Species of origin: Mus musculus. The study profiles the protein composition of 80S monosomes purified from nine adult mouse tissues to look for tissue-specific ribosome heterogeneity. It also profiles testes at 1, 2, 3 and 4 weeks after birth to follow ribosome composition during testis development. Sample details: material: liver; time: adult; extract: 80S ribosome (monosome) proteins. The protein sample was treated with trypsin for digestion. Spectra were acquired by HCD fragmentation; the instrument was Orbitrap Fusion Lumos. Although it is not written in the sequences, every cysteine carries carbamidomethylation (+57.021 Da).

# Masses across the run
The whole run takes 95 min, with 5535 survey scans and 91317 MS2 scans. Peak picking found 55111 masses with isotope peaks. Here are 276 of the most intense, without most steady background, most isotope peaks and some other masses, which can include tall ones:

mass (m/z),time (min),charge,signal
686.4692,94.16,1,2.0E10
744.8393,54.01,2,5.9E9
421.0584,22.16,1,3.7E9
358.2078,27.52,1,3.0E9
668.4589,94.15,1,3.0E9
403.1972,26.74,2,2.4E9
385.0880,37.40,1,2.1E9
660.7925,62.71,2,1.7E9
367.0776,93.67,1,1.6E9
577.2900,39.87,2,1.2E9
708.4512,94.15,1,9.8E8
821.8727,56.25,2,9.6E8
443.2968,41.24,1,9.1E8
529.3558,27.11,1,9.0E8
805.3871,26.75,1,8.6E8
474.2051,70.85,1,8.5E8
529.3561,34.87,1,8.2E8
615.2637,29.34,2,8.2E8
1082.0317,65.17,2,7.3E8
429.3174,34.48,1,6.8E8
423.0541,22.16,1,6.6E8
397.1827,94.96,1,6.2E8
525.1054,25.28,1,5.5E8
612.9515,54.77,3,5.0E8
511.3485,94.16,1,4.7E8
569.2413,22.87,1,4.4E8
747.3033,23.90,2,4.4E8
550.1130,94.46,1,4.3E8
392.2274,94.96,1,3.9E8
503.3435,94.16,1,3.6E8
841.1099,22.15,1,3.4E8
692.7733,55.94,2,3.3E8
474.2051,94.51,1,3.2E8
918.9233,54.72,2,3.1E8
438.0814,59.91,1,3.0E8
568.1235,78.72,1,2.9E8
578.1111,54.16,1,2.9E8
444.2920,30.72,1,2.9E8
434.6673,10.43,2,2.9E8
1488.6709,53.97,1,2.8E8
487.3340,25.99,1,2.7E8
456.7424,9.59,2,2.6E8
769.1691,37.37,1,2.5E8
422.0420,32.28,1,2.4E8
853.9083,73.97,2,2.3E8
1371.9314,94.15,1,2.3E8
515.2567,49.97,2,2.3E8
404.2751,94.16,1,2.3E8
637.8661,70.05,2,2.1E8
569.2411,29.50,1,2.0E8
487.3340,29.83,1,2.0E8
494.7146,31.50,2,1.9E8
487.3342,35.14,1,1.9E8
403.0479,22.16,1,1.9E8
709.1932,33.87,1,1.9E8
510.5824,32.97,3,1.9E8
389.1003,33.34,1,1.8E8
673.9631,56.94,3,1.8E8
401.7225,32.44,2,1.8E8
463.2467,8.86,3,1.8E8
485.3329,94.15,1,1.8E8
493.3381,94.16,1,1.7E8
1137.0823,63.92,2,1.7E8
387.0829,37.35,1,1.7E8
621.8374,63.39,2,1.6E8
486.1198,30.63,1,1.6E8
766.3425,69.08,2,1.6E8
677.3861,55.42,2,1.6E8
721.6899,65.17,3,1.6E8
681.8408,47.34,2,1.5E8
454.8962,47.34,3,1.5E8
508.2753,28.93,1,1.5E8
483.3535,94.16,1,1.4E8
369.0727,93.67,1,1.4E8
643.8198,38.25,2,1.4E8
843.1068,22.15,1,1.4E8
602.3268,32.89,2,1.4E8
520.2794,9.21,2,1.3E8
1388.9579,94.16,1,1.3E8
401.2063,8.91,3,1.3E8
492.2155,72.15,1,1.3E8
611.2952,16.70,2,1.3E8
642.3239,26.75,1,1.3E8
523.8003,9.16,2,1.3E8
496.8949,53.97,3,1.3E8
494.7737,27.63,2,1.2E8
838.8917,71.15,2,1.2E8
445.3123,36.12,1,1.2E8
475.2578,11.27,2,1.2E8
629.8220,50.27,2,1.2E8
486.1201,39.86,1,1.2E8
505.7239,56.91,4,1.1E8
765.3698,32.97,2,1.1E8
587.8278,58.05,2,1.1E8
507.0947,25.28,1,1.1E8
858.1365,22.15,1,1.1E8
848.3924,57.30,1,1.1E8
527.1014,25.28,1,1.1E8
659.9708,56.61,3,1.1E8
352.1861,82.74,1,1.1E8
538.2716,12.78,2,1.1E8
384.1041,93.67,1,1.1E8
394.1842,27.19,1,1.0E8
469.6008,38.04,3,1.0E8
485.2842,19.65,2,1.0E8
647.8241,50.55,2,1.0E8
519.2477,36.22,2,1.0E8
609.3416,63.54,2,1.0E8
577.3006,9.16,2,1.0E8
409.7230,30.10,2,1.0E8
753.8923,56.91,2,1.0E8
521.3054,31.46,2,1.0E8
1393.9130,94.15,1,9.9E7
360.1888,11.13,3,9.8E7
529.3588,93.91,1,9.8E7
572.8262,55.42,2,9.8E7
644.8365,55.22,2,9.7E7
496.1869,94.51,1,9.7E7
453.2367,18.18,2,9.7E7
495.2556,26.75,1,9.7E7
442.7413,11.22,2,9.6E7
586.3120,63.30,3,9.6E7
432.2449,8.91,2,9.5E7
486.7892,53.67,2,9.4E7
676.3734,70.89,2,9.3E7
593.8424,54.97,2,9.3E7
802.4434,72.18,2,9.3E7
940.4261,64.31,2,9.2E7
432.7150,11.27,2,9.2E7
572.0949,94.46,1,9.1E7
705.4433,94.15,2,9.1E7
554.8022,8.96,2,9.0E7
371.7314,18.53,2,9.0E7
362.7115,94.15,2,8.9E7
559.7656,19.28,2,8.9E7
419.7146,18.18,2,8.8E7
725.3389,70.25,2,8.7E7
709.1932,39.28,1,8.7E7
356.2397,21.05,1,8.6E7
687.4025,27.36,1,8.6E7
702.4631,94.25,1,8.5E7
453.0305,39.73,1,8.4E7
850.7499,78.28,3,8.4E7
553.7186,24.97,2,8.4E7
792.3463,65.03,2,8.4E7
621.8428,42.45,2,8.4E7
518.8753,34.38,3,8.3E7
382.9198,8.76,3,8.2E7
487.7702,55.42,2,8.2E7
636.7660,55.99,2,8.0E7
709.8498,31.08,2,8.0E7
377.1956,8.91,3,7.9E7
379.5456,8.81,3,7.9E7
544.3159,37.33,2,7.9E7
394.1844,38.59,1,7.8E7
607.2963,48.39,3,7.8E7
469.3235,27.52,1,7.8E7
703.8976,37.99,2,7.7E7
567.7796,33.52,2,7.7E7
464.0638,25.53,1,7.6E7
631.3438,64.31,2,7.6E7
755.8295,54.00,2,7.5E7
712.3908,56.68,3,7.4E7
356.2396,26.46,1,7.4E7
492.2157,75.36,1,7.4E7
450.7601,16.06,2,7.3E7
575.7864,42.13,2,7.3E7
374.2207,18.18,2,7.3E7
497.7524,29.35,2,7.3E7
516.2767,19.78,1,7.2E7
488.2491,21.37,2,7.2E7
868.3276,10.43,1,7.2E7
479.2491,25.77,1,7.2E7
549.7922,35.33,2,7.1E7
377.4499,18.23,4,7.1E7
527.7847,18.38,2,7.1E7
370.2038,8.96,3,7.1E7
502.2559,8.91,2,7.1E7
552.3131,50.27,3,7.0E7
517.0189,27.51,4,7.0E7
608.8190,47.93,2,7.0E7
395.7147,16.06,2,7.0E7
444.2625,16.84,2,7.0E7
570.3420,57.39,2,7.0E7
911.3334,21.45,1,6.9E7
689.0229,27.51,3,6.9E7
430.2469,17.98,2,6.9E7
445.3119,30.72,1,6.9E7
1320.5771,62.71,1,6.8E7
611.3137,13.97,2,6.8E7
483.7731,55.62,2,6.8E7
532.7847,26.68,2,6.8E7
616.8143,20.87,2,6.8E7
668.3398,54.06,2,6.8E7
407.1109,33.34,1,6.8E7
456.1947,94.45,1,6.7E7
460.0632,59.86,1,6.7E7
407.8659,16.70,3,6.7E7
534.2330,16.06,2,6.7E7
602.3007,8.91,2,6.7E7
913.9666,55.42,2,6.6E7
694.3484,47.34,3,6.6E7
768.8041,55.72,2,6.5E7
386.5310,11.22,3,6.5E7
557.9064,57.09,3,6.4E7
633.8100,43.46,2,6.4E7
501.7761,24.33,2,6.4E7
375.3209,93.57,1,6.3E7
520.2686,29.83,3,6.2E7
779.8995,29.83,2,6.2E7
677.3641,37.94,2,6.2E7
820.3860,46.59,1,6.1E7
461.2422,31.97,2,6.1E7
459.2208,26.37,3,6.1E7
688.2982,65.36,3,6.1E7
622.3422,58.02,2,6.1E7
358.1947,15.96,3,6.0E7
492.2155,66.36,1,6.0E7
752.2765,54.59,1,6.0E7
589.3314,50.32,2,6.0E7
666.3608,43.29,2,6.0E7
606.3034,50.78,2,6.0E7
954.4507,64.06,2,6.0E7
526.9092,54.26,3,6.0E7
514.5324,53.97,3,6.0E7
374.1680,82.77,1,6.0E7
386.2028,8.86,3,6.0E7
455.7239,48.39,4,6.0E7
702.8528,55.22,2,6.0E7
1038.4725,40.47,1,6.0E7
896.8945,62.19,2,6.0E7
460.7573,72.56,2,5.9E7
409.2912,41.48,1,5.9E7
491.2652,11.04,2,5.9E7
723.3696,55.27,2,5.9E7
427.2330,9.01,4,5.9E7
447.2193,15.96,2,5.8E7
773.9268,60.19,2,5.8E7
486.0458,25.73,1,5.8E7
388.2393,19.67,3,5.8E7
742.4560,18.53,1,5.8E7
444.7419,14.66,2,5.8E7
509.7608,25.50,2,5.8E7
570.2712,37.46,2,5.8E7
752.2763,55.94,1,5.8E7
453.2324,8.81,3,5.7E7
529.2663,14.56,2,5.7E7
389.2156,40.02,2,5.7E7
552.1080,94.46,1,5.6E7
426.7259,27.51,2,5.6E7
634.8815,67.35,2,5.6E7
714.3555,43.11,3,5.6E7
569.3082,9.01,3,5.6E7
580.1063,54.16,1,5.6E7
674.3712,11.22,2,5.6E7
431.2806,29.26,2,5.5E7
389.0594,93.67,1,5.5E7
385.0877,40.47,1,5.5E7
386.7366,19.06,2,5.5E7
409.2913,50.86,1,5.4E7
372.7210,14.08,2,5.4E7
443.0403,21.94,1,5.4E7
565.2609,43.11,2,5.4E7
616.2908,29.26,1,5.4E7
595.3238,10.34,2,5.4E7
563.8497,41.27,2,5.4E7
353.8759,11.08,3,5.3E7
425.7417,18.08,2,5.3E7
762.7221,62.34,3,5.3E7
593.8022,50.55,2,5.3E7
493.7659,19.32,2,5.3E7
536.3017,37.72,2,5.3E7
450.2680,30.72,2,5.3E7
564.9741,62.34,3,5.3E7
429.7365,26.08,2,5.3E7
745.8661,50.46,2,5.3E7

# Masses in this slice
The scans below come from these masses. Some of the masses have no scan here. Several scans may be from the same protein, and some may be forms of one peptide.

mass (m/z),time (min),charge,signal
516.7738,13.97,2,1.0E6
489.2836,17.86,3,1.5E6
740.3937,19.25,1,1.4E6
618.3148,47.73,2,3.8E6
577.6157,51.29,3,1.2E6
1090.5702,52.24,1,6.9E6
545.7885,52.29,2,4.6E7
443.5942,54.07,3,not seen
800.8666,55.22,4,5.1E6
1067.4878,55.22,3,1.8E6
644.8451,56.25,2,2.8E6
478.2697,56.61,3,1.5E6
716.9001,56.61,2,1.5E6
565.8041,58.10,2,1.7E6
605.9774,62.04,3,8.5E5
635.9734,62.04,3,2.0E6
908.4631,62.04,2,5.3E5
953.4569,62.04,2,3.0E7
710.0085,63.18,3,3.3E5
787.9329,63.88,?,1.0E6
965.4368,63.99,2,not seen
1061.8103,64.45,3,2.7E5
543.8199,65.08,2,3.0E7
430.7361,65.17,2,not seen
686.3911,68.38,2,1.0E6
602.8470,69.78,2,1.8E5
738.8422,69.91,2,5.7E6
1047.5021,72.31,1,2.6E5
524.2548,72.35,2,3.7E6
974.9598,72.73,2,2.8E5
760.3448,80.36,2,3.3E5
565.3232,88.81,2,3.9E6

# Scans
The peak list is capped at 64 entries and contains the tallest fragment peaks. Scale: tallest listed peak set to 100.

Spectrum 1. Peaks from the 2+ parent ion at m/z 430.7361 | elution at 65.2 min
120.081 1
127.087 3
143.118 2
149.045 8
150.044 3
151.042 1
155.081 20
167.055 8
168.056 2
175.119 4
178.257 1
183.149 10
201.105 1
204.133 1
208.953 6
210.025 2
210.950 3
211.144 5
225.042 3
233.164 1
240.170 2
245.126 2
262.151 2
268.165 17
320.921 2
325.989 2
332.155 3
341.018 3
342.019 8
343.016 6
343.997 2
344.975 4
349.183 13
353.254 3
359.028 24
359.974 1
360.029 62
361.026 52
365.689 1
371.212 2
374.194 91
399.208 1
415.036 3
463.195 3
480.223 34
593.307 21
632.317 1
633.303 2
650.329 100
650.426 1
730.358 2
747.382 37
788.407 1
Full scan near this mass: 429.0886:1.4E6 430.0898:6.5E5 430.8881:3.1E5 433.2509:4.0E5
Fragment annotation:
  175.119 y1 +R
  262.151 y2 +S
  349.183 y3 +S
  480.223 y4 +M
  593.307 y5 +L
  650.329 y6 +G
  747.382 y7 +P
  374.194 y7²⁺
  211.144 b2 +LP
  268.165 b3 +G
  245.126 y2-NH3
  332.155 y3-NH3
  463.195 y4-NH3
  632.317 y6-H2O
  633.303 y6-NH3
  730.358 y7-NH3
  183.149 a2
  240.170 a3
  127.087 PG-CO internal
  155.081 PG internal
  399.208 PGLM internal
Best hit: LPGLMSSR
Confidence: 0.99
From: a variant or close relative of Selenium-binding protein 2 (Selenbp2, Q63836)

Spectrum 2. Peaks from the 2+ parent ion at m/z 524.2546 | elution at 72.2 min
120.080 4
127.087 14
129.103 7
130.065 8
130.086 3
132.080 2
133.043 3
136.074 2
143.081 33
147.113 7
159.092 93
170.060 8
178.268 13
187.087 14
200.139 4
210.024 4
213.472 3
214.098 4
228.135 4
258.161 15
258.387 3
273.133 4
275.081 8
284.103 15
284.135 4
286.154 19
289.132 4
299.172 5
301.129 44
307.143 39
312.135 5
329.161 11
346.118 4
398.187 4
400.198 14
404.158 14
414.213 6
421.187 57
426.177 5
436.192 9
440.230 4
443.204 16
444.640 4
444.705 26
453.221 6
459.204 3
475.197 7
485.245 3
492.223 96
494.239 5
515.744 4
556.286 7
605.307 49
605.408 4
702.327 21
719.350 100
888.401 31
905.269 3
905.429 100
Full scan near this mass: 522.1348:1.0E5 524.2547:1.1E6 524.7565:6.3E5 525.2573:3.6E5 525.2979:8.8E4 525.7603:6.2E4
Fragment annotation:
  147.113 y1 +K
  307.143 y2 +C
  421.187 y3 +N
  492.223 y4 +A
  605.307 y5 +L
  719.350 y6 +N
  905.429 y7 +W
  453.221 y7²⁺
  143.081 b1 +[Carbamyl]-V
  329.161 b2 +W
  443.204 b3 +N
  556.286 b4 +L
  129.103 y1-H2O
  130.086 y1-NH3
  289.132 y2-H2O
  404.158 y3-NH3
  475.197 y4-NH3
  702.327 y6-NH3
  888.401 y7-NH3
  444.705 y7-NH3²⁺
  426.177 b3-NH3
  515.744 prec-NH3²⁺
  200.139 NL-CO internal
  228.135 NL internal
  273.133 WN-CO internal
  275.081 NC internal
  299.172 NLA internal
  301.129 WN internal
  346.118 ANC internal
  414.213 WNL internal
  459.204 LANC internal
  133.043 Imm-C(cam)
  159.092 Imm-W
Best hit: [Carbamyl]-VWNLANCK
Confidence: 0.85
From: Small ribosomal subunit protein RACK1 (Rack1, P68040)

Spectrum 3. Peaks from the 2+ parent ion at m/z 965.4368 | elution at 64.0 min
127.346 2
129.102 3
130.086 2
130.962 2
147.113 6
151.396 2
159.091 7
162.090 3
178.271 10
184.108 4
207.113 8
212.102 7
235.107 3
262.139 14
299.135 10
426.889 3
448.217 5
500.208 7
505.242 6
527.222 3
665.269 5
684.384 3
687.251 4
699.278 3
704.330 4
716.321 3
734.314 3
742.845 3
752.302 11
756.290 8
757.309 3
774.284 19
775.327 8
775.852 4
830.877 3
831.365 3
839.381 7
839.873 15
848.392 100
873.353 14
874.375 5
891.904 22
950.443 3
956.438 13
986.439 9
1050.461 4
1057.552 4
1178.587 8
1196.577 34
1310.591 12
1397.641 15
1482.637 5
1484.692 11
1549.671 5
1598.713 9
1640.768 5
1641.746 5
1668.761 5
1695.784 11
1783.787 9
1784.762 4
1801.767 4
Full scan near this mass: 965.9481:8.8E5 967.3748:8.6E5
Fragment annotation: no ion series assigned
Best hit: not identified

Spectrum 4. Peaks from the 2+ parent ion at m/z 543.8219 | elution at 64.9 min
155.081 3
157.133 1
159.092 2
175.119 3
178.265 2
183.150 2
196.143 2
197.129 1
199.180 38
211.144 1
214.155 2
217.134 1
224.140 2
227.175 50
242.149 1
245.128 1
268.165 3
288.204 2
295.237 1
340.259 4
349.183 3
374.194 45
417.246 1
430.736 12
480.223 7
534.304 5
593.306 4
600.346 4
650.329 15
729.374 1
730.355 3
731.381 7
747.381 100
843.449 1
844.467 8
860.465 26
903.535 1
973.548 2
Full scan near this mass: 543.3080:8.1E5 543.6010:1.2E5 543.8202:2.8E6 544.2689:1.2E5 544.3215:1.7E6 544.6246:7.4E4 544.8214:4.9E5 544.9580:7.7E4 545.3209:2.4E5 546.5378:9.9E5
Relative to scan 1, the neutral mass is about 226.17 Da heavier. Shared peaks include scan 1's y1, y3, y4, y5, y6, y7 and y7²⁺.
Fragment annotation:
  175.119 y1 +R
  349.183 y3 +SS
  480.223 y4 +M
  593.306 y5 +L
  650.329 y6 +G
  747.381 y7 +P
  374.194 y7²⁺
  860.465 y8 +L
  430.736 y8²⁺
  973.548 y9 +I
  227.175 b2 +LI
  340.259 b3 +L
  729.374 y7-H2O
  730.355 y7-NH3
  199.180 a2
  155.081 PG internal
  183.150 LP-CO internal
  211.144 LP internal
  268.165 LPG internal
Best hit: LILPGLMSSR
Confidence: 0.99
From: a variant or close relative of Selenium-binding protein 2 (Selenbp2, Q63836)

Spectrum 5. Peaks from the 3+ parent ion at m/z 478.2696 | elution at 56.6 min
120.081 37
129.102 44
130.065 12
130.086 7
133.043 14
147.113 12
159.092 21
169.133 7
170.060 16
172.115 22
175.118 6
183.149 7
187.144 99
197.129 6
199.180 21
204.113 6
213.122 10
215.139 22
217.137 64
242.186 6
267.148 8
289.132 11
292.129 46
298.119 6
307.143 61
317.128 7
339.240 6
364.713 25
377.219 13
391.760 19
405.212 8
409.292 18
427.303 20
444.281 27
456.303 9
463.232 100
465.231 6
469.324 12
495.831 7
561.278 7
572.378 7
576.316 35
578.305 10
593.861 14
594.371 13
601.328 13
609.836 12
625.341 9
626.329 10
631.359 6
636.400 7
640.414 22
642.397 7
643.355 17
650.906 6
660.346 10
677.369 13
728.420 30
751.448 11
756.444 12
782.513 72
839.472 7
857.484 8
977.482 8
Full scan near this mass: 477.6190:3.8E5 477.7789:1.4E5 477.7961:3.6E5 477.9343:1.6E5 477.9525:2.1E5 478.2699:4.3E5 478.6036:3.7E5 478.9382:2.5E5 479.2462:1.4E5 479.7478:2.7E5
Fragment annotation:
  147.113 y1 +K
  307.143 y2 +C
  463.232 y4 +GV
  576.316 y5 +L
  677.369 y6 +T
  977.482 y8 +WN
  609.836 y10²⁺ +KL
  215.139 b2 +TI
  642.397 b5 +KLW
  756.444 b6 +N
  857.484 b7 +T
  129.102 y1-H2O
  130.086 y1-NH3
  289.132 y2-H2O
  601.328 y10-NH3²⁺
  197.129 b2-H2O
  839.472 b7-H2O
  187.144 a2
  317.128 GVC internal
  133.043 Imm-C(cam)
  159.092 Imm-W
Best hit: TIKLWNTLGVCK
Confidence: 0.99
From: Small ribosomal subunit protein RACK1 (Rack1, P68040)

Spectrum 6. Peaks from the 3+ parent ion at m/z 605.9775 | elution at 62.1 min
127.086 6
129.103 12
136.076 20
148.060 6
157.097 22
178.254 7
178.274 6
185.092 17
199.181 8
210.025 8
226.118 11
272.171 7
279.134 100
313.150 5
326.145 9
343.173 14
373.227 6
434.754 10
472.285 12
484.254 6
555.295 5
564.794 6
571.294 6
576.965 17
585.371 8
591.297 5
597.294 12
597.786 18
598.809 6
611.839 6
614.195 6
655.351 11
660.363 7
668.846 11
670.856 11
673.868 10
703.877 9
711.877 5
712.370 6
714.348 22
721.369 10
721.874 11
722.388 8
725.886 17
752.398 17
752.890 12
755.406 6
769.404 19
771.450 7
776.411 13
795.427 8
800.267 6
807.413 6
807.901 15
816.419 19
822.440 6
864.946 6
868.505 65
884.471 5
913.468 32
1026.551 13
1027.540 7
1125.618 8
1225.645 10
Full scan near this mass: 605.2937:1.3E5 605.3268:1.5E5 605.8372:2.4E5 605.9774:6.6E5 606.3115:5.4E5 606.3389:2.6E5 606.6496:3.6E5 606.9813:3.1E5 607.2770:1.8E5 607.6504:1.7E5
Fragment annotation:
  279.134 y2 +PY
  776.411 y6
  913.468 y7 +H
  1026.551 y8 +I
  1125.618 y9 +V
  670.856 y11²⁺ +SQ
  752.398 y12²⁺ +Y
  816.419 y13²⁺ +Q
  864.946 y14²⁺ +P
  576.965 y14³⁺
  185.092 b2 +SP
  313.150 b3 +Q
  598.809 b10²⁺
  655.351 b11²⁺ +L
  703.877 b12²⁺ +P
  769.404 b13²⁺ +M
  807.413 y13-H2O²⁺
  807.901 y13-NH3²⁺
  157.097 a2
  226.118 PQ internal
  136.076 Imm-Y
Best hit: SPQYSQVIHRLPMPY
Confidence: 0.99
From: Selenium-binding protein 2 (Selenbp2, Q63836) (or a close relative)

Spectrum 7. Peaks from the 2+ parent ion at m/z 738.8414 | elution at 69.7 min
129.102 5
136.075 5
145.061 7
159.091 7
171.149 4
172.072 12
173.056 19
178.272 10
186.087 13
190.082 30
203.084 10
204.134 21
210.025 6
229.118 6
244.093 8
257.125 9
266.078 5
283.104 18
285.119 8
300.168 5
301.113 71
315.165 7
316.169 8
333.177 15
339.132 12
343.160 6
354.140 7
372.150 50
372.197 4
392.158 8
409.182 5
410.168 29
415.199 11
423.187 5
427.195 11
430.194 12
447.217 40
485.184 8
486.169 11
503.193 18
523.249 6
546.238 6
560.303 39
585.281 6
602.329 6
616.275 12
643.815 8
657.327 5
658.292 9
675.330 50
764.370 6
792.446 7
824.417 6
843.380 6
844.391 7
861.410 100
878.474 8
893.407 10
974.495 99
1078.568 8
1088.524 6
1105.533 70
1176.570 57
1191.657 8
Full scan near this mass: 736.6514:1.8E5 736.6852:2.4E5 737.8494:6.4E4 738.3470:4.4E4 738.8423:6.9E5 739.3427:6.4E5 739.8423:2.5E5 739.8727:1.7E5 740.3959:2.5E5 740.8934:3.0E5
Fragment annotation:
  204.134 y2 +GK
  333.177 y3 +E
  447.217 y4 +N
  560.303 y5 +L
  675.330 y6 +D
  861.410 y7 +W
  974.495 y8 +L
  1105.533 y9 +M
  1176.570 y10 +A
  173.056 b2 +DG
  301.113 b3 +Q
  372.150 b4 +A
  503.193 b5 +M
  616.275 b6 +L
  129.102 y1-H2O
  315.165 y3-H2O
  430.194 y4-NH3
  643.815 y11-H2O²⁺
  283.104 b3-H2O
  354.140 b4-H2O
  485.184 b5-H2O
  486.169 b5-NH3
  145.061 a2
  186.087 GQ internal
  203.084 AM internal
  229.118 DL internal
  244.093 NE internal
  257.125 GQA internal
  300.168 LW internal
  316.169 AML internal
  343.160 DLN internal
  415.199 LWD internal
  546.238 MLWD internal
  159.091 Imm-W
Best hit: DGQAMLWDLNEGK
Confidence: 0.99
From: Small ribosomal subunit protein RACK1 (Rack1, P68040)

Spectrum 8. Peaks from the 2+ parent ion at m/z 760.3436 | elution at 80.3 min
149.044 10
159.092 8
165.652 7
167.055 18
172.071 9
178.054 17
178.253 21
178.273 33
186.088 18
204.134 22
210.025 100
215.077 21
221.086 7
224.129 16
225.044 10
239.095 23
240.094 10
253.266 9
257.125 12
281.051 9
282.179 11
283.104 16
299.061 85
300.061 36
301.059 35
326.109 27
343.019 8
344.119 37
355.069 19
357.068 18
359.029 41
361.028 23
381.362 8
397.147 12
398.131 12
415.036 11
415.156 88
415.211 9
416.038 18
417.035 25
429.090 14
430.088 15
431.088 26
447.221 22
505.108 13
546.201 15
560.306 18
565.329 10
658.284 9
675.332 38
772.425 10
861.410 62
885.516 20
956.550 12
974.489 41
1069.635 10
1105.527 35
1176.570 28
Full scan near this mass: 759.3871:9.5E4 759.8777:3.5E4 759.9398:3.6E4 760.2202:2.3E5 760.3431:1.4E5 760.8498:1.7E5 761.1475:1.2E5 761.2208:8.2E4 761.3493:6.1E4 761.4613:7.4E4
Fragment annotation:
  204.134 y2 +GK
  447.221 y4 +NE
  560.306 y5 +L
  675.332 y6 +D
  861.410 y7 +W
  974.489 y8 +L
  1105.527 y9 +M
  1176.570 y10 +A
  344.119 b3 +[Carbamyl]-DGQ
  415.156 b4 +A
  546.201 b5 +M
  326.109 b3-H2O
  397.147 b4-H2O
  398.131 b4-NH3
  257.125 GQA internal
  159.092 Imm-W
Best hit: [Carbamyl]-DGQAMLWDLNEGK
Confidence: 0.30
From: Small ribosomal subunit protein RACK1 (Rack1, P68040), if the peptide is right

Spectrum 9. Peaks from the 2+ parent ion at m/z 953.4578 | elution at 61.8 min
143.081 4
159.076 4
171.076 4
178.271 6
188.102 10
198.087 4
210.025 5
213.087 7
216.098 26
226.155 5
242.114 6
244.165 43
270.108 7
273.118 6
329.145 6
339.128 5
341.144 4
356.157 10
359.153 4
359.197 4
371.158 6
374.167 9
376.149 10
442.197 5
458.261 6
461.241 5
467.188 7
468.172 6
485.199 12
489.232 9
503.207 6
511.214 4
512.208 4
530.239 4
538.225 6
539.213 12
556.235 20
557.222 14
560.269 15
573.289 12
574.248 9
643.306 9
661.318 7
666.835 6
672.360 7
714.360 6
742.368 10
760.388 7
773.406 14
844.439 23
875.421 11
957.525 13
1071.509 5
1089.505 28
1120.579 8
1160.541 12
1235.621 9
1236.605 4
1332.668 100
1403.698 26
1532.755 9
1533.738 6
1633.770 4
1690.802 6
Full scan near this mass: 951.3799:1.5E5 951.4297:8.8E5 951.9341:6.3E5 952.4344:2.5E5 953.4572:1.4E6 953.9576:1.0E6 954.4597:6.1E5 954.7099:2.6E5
Fragment annotation:
  244.165 y2 +PK
  359.197 y3 +D
  458.261 y4 +V
  573.289 y5 +D
  672.360 y6 +V
  773.406 y7 +T
  844.439 y8 +A
  957.525 y9 +L
  1120.579 y10 +Y
  1235.621 y11 +D
  1332.668 y12 +P
  666.835 y12²⁺
  1403.698 y13 +A
  1532.755 y14 +E
  1633.770 y15 +T
  1690.802 y16 +G
  216.098 b2 +NT
  273.118 b3 +G
  374.167 b4 +T
  503.207 b5 +E
  574.248 b6 +A
  226.155 y2-H2O
  198.087 b2-H2O
  356.157 b4-H2O
  485.199 b5-H2O
  556.235 b6-H2O
  557.222 b6-NH3
  188.102 a2
  159.076 TG internal
  213.087 PD internal
  359.153 GTEA internal
  376.149 PDY internal
  489.232 PDYL internal
  560.269 PDYLA internal
  661.318 PDYLAT internal
Best hit: NTGTEAPDYLATVDVDPK
Confidence: 0.99
From: Selenium-binding protein 2 (Selenbp2, Q63836) (or a close relative)

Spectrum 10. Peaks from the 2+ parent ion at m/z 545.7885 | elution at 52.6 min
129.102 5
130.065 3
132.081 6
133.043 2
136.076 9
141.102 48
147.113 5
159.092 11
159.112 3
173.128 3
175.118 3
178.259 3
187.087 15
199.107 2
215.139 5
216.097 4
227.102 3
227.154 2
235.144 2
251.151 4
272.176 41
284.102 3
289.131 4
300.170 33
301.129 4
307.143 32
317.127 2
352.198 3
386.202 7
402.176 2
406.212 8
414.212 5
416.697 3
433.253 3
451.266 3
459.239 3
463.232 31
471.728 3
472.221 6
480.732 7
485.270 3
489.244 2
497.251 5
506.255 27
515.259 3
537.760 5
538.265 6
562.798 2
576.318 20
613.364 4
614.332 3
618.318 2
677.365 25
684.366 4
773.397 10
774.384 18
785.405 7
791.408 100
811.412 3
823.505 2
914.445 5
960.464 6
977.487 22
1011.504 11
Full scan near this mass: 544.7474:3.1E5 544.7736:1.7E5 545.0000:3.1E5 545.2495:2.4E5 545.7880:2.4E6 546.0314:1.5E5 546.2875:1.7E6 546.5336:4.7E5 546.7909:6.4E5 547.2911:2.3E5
Against scan 5, the neutral mass is about 342.22 Da lighter. Recurring here: scan 5's y1, y2, y4, y5, y6 and y8. Shifted by that mass: scan 5's b5 to 300.170 (b2 here), b6 to 414.212 (b3 here), b7 to 515.259 (b4 here).
Fragment annotation:
  147.113 y1 +K
  307.143 y2 +C
  406.212 y3 +V
  463.232 y4 +G
  576.318 y5 +L
  677.365 y6 +T
  791.408 y7 +N
  977.487 y8 +W
  489.244 y8²⁺
  300.170 b2 +LW
  414.212 b3 +N
  515.259 b4 +T
  129.102 y1-H2O
  289.131 y2-H2O
  773.397 y7-H2O
  774.384 y7-NH3
  960.464 y8-NH3
  480.732 y8-NH3²⁺
  497.251 b4-H2O
  272.176 a2
  215.139 TL internal
  216.097 NT internal
  301.129 WN internal
  317.127 GVC internal
  386.202 NTLG internal
  402.176 WNT internal
  133.043 Imm-C(cam)
  159.092 Imm-W
Best hit: LWNTLGVCK
Confidence: 0.99
From: Small ribosomal subunit protein RACK1 (Rack1, P68040)

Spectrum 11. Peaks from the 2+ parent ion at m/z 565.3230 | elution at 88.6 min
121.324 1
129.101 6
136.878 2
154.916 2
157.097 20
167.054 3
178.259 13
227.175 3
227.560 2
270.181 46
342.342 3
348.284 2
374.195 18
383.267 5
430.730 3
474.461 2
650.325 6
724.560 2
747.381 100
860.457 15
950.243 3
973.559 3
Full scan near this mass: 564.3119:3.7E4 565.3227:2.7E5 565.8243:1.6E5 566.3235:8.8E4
Fragment annotation:
  650.325 y6
  747.381 y7 +P
  374.195 y7²⁺
  860.457 y8 +L
  430.730 y8²⁺
  973.559 y9 +I
  157.097 b1 +[Carbamyl]-L
  270.181 b2 +I
  383.267 b3 +L
  129.101 a1
  227.175 IL internal
Best hit: [Carbamyl]-LILPGLMSSR
Confidence: 0.35
From: a variant or close relative of Selenium-binding protein 2 (Selenbp2, Q63836), if the peptide is right

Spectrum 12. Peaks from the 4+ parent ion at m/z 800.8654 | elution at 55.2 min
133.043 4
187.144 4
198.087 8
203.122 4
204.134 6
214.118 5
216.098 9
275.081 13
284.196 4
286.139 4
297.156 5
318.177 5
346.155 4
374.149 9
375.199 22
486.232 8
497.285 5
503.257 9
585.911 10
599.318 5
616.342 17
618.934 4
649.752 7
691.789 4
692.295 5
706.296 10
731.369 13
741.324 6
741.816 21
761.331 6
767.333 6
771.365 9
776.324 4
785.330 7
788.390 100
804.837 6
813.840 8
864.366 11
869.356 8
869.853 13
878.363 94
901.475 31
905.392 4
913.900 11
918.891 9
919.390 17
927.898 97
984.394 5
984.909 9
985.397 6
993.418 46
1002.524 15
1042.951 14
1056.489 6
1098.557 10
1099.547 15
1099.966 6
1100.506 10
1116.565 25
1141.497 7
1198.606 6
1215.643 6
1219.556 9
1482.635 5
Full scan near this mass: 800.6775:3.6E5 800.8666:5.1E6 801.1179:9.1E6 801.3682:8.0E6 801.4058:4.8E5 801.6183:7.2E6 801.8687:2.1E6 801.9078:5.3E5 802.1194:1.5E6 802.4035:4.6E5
Fragment annotation:
  204.134 y2 +GK
  318.177 y3 +N
  375.199 y4 +G
  503.257 y5 +Q
  616.342 y6 +L
  731.369 y7 +D
  788.390 y8 +G
  901.475 y9 +L
  1002.524 y10 +T
  1116.565 y11 +N
  1215.643 y12 +V
  275.081 b2 +CN
  374.149 b3 +V
  649.752 b11²⁺
  706.296 b12²⁺ +L
  1482.635 b13 +A
  741.816 b13²⁺
  785.330 b14²⁺ +S
  813.840 b15²⁺ +G
  878.363 b16²⁺ +E
  585.911 b16³⁺
  927.898 b17²⁺ +V
  618.934 b17³⁺
  993.418 b18²⁺ +M
  1042.951 b19²⁺ +V
  1099.966 b20²⁺ +N
  767.333 b21³⁺ +T
  486.232 y5-NH3
  599.318 y6-NH3
  771.365 y8-NH3
  1098.557 y11-H2O
  1099.547 y11-NH3
  1198.606 y12-NH3
  776.324 b14-H2O²⁺
  804.837 b15-H2O²⁺
  869.356 b16-H2O²⁺
  869.853 b16-NH3²⁺
  918.891 b17-H2O²⁺
  919.390 b17-NH3²⁺
  984.909 b18-NH3²⁺
  1141.497 b21-H2O²⁺
  133.043 a1
  346.155 a3
  198.087 NT-H2O internal
  214.118 NV internal
  216.098 NT internal
  286.139 GEV internal
Best hit: CNVSNTHTSHCLASGEVMVNTLGDLQGNGK
Confidence: 0.99
From: Selenium-binding protein 2 (Selenbp2, Q63836)
Further peaks fit a co-eluting peptide: VALVYGQMNEPPGAR, 2+, precursor 801.41. Ions: b3 284.196, y5 497.285, y10 1056.489, y11 1219.556

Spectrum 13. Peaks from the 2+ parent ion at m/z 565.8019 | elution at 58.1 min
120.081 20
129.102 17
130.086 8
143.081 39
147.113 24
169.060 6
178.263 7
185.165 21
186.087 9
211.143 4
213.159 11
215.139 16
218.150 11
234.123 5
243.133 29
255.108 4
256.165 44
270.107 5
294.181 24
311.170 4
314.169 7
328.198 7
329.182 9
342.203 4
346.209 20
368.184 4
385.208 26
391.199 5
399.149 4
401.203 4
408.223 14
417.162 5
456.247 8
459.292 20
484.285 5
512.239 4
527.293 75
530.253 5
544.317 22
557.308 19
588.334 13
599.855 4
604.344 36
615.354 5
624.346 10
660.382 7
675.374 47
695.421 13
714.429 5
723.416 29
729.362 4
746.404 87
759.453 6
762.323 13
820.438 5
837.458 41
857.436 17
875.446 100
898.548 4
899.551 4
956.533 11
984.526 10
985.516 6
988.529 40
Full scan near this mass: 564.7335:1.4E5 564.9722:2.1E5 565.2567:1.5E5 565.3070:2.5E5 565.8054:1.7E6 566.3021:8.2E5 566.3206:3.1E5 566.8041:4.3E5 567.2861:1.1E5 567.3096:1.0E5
Fragment annotation:
  147.113 y1 +K
  218.150 y2 +A
  346.209 y3 +Q
  459.292 y4 +I
  588.334 y5 +E
  746.404 y7 +AS
  875.446 y8 +E
  988.529 y9 +I
  143.081 b1 +[Carbamyl]-V
  256.165 b2 +I
  385.208 b3 +E
  456.247 b4 +A
  129.102 y1-H2O
  130.086 y1-NH3
  328.198 y3-H2O
  329.182 y3-NH3
  857.436 y8-H2O
  215.139 IE-CO internal
  243.133 IE internal
  314.169 IEA internal
  401.203 IEAS internal
  417.162 EASE internal
Best hit: [Carbamyl]-VIEASEIQAK
Confidence: 0.85
From: Selenium-binding protein 2 (Selenbp2, Q63836) (or a close relative)

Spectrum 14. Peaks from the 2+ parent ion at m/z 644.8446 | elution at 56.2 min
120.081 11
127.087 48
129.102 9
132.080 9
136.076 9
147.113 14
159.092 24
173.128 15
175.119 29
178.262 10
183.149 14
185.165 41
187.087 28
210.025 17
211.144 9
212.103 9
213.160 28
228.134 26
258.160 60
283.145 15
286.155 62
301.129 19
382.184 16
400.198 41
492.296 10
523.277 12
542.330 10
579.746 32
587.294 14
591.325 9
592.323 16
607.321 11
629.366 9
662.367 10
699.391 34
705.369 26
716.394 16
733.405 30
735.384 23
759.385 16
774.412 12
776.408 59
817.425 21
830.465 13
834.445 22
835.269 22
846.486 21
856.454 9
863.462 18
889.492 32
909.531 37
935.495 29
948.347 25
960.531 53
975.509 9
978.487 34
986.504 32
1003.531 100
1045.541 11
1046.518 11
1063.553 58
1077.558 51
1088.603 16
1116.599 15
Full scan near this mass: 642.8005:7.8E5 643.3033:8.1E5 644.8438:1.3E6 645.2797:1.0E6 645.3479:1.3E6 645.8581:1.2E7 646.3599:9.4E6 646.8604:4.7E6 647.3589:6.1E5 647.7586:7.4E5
Fragment annotation:
  147.113 y1 +K
  591.325 y4 +CK[Carbamyl]L
  705.369 y5 +N
  776.408 y6 +A
  889.492 y7 +L
  1003.531 y8 +N
  286.155 b2 +VW
  400.198 b3 +N
  129.102 y1-H2O
  759.385 y6-NH3
  986.504 y8-NH3
  382.184 b3-H2O
  258.160 a2
  159.092 Imm-W
Best hit: VWNLANCK[Carbamyl]LK
Confidence: 0.90
From: Small ribosomal subunit protein RACK1 (Rack1, P68040)

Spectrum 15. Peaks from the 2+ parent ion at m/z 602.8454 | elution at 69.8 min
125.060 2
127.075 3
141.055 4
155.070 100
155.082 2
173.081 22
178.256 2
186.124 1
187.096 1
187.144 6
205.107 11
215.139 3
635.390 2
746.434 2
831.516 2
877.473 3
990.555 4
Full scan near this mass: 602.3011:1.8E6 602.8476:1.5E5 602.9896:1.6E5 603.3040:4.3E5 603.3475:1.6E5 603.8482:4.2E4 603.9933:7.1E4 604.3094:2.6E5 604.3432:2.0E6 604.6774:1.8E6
Fragment annotation:
  746.434 y5
  877.473 y6 +M
  990.555 y7 +I
  215.139 b2 +TI
  187.144 a2
Best hit: TIIMWK[Carbamyl]LTR
Confidence: 0.35
From: Small ribosomal subunit protein RACK1 (Rack1, P68040), if the peptide is right

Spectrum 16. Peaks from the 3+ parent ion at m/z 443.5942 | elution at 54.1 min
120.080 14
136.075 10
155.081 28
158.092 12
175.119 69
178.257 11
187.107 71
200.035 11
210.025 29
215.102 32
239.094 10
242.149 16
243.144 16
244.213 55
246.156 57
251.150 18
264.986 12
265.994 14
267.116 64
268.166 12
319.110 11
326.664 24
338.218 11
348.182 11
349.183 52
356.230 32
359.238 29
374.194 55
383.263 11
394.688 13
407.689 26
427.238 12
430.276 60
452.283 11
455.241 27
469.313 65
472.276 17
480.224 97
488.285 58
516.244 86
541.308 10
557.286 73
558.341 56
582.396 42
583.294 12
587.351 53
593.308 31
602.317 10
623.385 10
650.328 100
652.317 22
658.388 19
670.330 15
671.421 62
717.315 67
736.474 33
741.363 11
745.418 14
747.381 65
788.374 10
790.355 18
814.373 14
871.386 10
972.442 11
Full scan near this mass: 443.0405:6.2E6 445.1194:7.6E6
Against scan 4, this peptide measures about 242.13 Da heavier. The peaks in common include that scan's y1, y3, y4, y5, y6, y7 and y7²⁺. Moved by the same mass: scan 4's b2 to 469.313 (b4 here), b3 to 582.396 (b5 here).
Fragment annotation:
  175.119 y1 +R
  349.183 y3 +SS
  480.224 y4 +M
  593.308 y5 +L
  650.328 y6 +G
  747.381 y7 +P
  374.194 y7²⁺
  243.144 b2 +NK
  356.230 b3 +L
  469.313 b4 +I
  582.396 b5 +L
  736.474 b7 +PG
  158.092 y1-NH3
  338.218 b3-H2O
  452.283 b4-NH3
  268.166 LPG internal
Best hit: NKLILPGLMSSR
Confidence: 0.99
From: a variant or close relative of Selenium-binding protein 2 (Selenbp2, Q63836)

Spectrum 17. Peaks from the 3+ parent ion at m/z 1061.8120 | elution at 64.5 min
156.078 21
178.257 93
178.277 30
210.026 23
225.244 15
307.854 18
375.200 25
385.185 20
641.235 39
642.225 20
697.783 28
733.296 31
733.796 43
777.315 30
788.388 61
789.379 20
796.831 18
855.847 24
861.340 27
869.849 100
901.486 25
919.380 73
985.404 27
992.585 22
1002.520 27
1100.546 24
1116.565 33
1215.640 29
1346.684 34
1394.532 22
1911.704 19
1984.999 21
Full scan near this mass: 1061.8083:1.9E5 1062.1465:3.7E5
Fragment annotation:
  375.200 y4
  788.388 y8
  901.486 y9 +L
  1002.520 y10 +T
  1116.565 y11 +N
  1215.640 y12 +V
  1346.684 y13 +M
  1100.546 y21²⁺
  641.235 b11²⁺
  1394.532 b12 +L
  697.783 b12²⁺
  733.296 b13²⁺ +A
  869.849 b16²⁺ +SGE
  919.380 b17²⁺ +V
  642.225 b6-NH3
  861.340 b16-NH3²⁺
  733.796 b13²⁺ iso1
Best hit: CNVSN[Ammonia-loss]THTSHCLASGEVMVNTLGDLQGNGK
Confidence: 0.20
Next best: CN[Ammonia-loss]VSNTHTSHCLASGEVMVNTLGDLQGNGK, 0.20
Same sequence; the site is what is uncertain.
From: Selenium-binding protein 2 (Selenbp2, Q63836), if the peptide is right

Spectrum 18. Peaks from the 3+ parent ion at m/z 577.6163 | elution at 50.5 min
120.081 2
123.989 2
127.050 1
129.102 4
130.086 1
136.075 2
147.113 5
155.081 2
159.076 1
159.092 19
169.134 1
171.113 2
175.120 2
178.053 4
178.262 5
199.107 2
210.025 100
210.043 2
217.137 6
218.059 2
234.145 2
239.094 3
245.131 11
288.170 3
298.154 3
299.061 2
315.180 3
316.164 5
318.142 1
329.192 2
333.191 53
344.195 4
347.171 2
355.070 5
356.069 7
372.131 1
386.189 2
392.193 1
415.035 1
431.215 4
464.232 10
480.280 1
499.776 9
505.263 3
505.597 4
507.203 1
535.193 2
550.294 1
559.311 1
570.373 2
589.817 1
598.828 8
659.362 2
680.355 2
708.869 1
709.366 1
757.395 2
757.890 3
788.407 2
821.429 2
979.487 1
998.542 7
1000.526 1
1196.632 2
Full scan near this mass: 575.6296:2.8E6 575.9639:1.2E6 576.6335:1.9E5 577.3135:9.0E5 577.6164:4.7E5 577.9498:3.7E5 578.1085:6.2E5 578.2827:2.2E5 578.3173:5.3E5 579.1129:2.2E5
Fragment annotation:
  175.120 y1 +R
  329.192 y3 +GP
  659.362 y6 +AMK
  788.407 y7 +E
  998.542 y9 +PL
  499.776 y9²⁺
  550.294 y10²⁺ +T
  1196.632 y11 +P
  598.828 y11²⁺
  680.355 y12²⁺ +Y
  708.869 y13²⁺ +G
  757.395 y14²⁺ +P
  505.263 y14³⁺
  218.059 b2 +CG
  372.131 b4 +PG
  535.193 b5 +Y
  386.189 y7-NH3²⁺
  589.817 y11-H2O²⁺
  507.203 a5
  136.075 Imm-Y
  505.597 y14³⁺ iso1
  709.366 y13²⁺ iso1
  757.890 y14²⁺ iso1
Best hit: CGPGYPTPLEAMKGPR
Confidence: 0.90
From: Selenium-binding protein 2 (Selenbp2, Q63836)

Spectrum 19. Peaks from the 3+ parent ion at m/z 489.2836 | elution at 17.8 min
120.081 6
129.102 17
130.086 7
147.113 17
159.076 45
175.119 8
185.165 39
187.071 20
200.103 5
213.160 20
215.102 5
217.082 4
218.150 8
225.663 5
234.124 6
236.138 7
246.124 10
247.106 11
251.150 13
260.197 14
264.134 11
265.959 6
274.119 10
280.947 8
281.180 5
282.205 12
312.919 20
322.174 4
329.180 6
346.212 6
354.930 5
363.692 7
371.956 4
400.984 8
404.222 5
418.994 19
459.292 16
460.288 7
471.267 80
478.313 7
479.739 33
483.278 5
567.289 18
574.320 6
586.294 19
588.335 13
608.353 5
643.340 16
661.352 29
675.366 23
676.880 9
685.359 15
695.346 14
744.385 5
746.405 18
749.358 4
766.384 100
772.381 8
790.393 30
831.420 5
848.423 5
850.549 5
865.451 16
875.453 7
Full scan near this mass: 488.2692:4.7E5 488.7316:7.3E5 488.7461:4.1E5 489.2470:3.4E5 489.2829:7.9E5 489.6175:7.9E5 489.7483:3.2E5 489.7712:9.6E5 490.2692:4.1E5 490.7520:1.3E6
Compared with scan 13, the neutral mass is about 335.24 Da heavier. Recurring here: that scan's y1, y2, y3, y4, y5, y7 and y8. Moved by the same mass: scan 13's b1 to 478.313 (b4 here).
Fragment annotation:
  147.113 y1 +K
  218.150 y2 +A
  346.212 y3 +Q
  459.292 y4 +I
  588.335 y5 +E
  675.366 y6 +S
  746.405 y7 +A
  875.453 y8 +E
  608.353 y11²⁺ +KVI
  676.880 y12²⁺ +H
  251.150 b2 +LH
  478.313 b4 +KV
  129.102 y1-H2O
  130.086 y1-NH3
  329.180 y3-NH3
  483.278 prec-H2O³⁺
Best hit: LHKVIEASEIQAK
Confidence: 0.99
From: Selenium-binding protein 2 (Selenbp2, Q63836) (or a close relative)
Further peaks fit a co-eluting peptide: IVAQYTQR, 2+, precursor 489.77. Ions: y1 175.119, b2 213.160, y3 404.222, y4 567.289, y5 695.346, y6 766.384, y7 865.451

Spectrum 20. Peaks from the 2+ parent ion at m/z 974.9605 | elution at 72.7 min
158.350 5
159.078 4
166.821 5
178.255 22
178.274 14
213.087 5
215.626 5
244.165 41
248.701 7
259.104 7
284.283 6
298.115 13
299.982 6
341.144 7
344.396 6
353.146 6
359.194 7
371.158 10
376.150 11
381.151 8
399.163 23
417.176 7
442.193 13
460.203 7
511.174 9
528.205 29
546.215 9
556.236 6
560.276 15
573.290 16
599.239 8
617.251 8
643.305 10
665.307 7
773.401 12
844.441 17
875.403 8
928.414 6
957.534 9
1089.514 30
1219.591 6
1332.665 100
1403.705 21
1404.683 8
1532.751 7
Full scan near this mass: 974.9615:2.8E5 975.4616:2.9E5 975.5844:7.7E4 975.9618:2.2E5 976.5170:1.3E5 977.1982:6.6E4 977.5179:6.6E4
Relative to scan 9, the neutral mass is about 43.01 Da heavier. Shared peaks include that scan's y3, y5, y7, y8, y9, y12, y13 and y14. Moved by the same mass: scan 9's b2 to 259.104, b4 to 417.176, b5 to 546.215, b6 to 617.251.
Fragment annotation:
  244.165 y2 +PK
  359.194 y3 +D
  573.290 y5 +DV
  773.401 y7 +TV
  844.441 y8 +A
  957.534 y9 +L
  1332.665 y12 +PDY
  1403.705 y13 +A
  1532.751 y14 +E
  259.104 b2 +[Carbamyl]-NT
  417.176 b4 +GT
  546.215 b5 +E
  617.251 b6 +A
  298.115 b3-H2O
  399.163 b4-H2O
  528.205 b5-H2O
  599.239 b6-H2O
  159.078 TG internal
  213.087 PD internal
  376.150 PDY internal
Best hit: [Carbamyl]-NTGTEAPDYLATVDVDPK
Confidence: 0.85
From: Selenium-binding protein 2 (Selenbp2, Q63836) (or a close relative)

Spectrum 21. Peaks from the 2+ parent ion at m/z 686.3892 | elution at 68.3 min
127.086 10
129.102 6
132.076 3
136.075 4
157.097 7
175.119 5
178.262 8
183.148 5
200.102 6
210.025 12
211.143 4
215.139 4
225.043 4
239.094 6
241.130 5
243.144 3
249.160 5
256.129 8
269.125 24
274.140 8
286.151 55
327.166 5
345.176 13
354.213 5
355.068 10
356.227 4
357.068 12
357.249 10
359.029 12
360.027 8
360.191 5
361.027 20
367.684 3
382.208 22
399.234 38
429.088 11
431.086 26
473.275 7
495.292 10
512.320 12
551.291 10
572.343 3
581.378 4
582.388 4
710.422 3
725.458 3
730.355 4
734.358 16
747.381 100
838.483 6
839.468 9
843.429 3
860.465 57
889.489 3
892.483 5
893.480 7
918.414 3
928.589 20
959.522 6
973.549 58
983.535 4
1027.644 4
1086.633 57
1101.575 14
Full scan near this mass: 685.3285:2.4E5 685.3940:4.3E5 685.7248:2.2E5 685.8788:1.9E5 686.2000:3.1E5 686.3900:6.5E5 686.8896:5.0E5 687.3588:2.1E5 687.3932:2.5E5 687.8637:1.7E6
Fragment annotation:
  175.119 y1 +R
  747.381 y7
  860.465 y8 +L
  973.549 y9 +I
  1086.633 y10 +L
  286.151 b2 +NK[Carbamyl]
  399.234 b3 +L
  512.320 b4 +I
  730.355 y7-NH3
  269.125 b2-NH3
  382.208 b3-NH3
  495.292 b4-NH3
  183.148 LP-CO internal
  211.143 LP internal
Best hit: NK[Carbamyl]LILPGLMSSR
Confidence: 0.35
From: a variant or close relative of Selenium-binding protein 2 (Selenbp2, Q63836), if the peptide is right

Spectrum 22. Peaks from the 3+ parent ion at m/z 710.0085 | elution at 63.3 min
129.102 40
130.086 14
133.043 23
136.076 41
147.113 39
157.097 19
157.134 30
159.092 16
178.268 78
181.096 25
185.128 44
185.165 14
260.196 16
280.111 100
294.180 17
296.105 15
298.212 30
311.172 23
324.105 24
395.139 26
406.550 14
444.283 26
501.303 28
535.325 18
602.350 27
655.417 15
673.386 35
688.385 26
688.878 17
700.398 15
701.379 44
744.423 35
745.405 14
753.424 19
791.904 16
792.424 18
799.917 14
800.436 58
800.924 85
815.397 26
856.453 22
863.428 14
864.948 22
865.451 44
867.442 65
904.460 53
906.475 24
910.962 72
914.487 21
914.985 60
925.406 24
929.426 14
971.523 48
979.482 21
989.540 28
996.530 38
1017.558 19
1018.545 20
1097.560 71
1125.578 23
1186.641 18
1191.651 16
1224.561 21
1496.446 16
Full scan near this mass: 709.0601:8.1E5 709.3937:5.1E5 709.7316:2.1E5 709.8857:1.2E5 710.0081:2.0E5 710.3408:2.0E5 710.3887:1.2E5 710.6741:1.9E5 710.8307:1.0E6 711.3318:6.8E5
Fragment annotation:
  147.113 y1 +K
  260.196 y2 +I
  444.283 y4 +PS
  501.303 y5 +G
  602.350 y6 +T
  673.386 y7 +A
  744.423 y8 +A
  904.460 y9 +C
  867.442 y15²⁺
  910.962 y16²⁺ +S
  395.139 b3 +CFS
  925.406 b7
  1224.561 b9 +WL
  129.102 y1-H2O
  130.086 y1-NH3
  133.043 a1
  280.111 a2
  136.076 Imm-Y
  159.092 Imm-W
Best hit: CFSPNRYWLCAATGPSIK
Confidence: 0.99
From: Small ribosomal subunit protein RACK1 (Rack1, P68040)

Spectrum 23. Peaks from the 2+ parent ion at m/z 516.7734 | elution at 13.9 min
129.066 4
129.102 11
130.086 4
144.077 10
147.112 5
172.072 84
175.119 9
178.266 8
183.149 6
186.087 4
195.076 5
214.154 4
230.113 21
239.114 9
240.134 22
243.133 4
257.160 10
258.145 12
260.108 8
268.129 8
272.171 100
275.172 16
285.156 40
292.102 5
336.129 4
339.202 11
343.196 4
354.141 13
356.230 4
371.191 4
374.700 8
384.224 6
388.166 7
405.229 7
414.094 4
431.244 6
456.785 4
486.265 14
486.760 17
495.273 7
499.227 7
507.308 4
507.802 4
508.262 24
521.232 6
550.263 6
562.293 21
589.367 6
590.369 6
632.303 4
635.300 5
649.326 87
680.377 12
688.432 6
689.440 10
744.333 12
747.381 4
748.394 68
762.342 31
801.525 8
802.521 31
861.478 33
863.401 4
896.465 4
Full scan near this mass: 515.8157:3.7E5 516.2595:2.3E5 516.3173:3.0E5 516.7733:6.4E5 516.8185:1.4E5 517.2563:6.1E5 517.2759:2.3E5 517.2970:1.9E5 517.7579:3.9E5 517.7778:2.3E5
Fragment annotation:
  147.112 y1 +K
  562.293 y5
  649.326 y6 +S
  748.394 y7 +V
  374.700 y7²⁺
  861.478 y8 +I
  431.244 y8²⁺
  172.072 b1 +[Carbamyl]-Q
  285.156 b2 +I
  384.224 b3 +V
  129.102 y1-H2O
  130.086 y1-NH3
  632.303 y6-NH3
  268.129 b2-NH3
  144.077 a1
  257.160 a2
  356.230 a3
  508.262 prec-NH3²⁺
Best hit: [Carbamyl]-QIVSGSRDK
Confidence: 0.90
From: Small ribosomal subunit protein RACK1 (Rack1, P68040)

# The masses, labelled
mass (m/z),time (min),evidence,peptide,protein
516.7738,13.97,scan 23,[Carbamyl]-QIVSGSRDK,Rack1
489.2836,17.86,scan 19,LHKVIEASEIQAK,Selenbp2 (or a close relative)
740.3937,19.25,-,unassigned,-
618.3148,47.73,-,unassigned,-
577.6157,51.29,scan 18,CGPGYPTPLEAMKGPR,Selenbp2
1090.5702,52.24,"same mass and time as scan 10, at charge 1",LWNTLGVCK,Rack1
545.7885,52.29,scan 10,LWNTLGVCK,Rack1
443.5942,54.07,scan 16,NKLILPGLMSSR,a variant or close relative of Selenbp2
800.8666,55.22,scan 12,CNVSNTHTSHCLASGEVMVNTLGDLQGNGK,Selenbp2
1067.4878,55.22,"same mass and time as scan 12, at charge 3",CNVSNTHTSHCLASGEVMVNTLGDLQGNGK,Selenbp2
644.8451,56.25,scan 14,VWNLANCK[Carbamyl]LK,Rack1
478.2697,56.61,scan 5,TIKLWNTLGVCK,Rack1
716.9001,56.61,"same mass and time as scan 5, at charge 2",TIKLWNTLGVCK,Rack1
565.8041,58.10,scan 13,[Carbamyl]-VIEASEIQAK,Selenbp2 (or a close relative)
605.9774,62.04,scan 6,SPQYSQVIHRLPMPY,Selenbp2 (or a close relative)
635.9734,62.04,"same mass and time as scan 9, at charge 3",NTGTEAPDYLATVDVDPK,Selenbp2 (or a close relative)
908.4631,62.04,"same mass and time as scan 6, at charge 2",SPQYSQVIHRLPMPY,Selenbp2 (or a close relative)
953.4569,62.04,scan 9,NTGTEAPDYLATVDVDPK,Selenbp2 (or a close relative)
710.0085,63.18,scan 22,CFSPNRYWLCAATGPSIK,Rack1
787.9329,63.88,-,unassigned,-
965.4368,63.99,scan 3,unassigned,-
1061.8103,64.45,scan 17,CNVSN[Ammonia-loss]THTSHCLASGEVMVNTLGDLQGNGK (only a guess),"Selenbp2, if the peptide is right"
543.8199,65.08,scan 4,LILPGLMSSR,a variant or close relative of Selenbp2
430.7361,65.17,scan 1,LPGLMSSR,a variant or close relative of Selenbp2
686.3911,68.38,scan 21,NK[Carbamyl]LILPGLMSSR (only a guess),"a variant or close relative of Selenbp2, if the peptide is right"
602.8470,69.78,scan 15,TIIMWK[Carbamyl]LTR (only a guess),"Rack1, if the peptide is right"
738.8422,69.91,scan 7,DGQAMLWDLNEGK,Rack1
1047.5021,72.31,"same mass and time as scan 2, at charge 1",[Carbamyl]-VWNLANCK,Rack1
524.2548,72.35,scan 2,[Carbamyl]-VWNLANCK,Rack1
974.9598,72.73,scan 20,[Carbamyl]-NTGTEAPDYLATVDVDPK,Selenbp2 (or a close relative)
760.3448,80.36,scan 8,[Carbamyl]-DGQAMLWDLNEGK (only a guess),"Rack1, if the peptide is right"
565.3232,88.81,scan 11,[Carbamyl]-LILPGLMSSR (only a guess),"a variant or close relative of Selenbp2, if the peptide is right"

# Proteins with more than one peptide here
- Scans 1, 4, 6, 9, 12, 13, 16, 18, 19 and 20: 9 peptides of Selenium-binding protein 2 (Selenbp2, Q63836) or of its close relatives. Scans 11, 17 and 21 may belong here too.
- Scans 2, 5, 7, 10, 14, 22 and 23: 7 peptides of Small ribosomal subunit protein RACK1 (Rack1, P68040). These scans cover residues 119-139, 176-185, 213-225 and 240-257 of its 317 residues. Scans 8 and 15 may belong here too.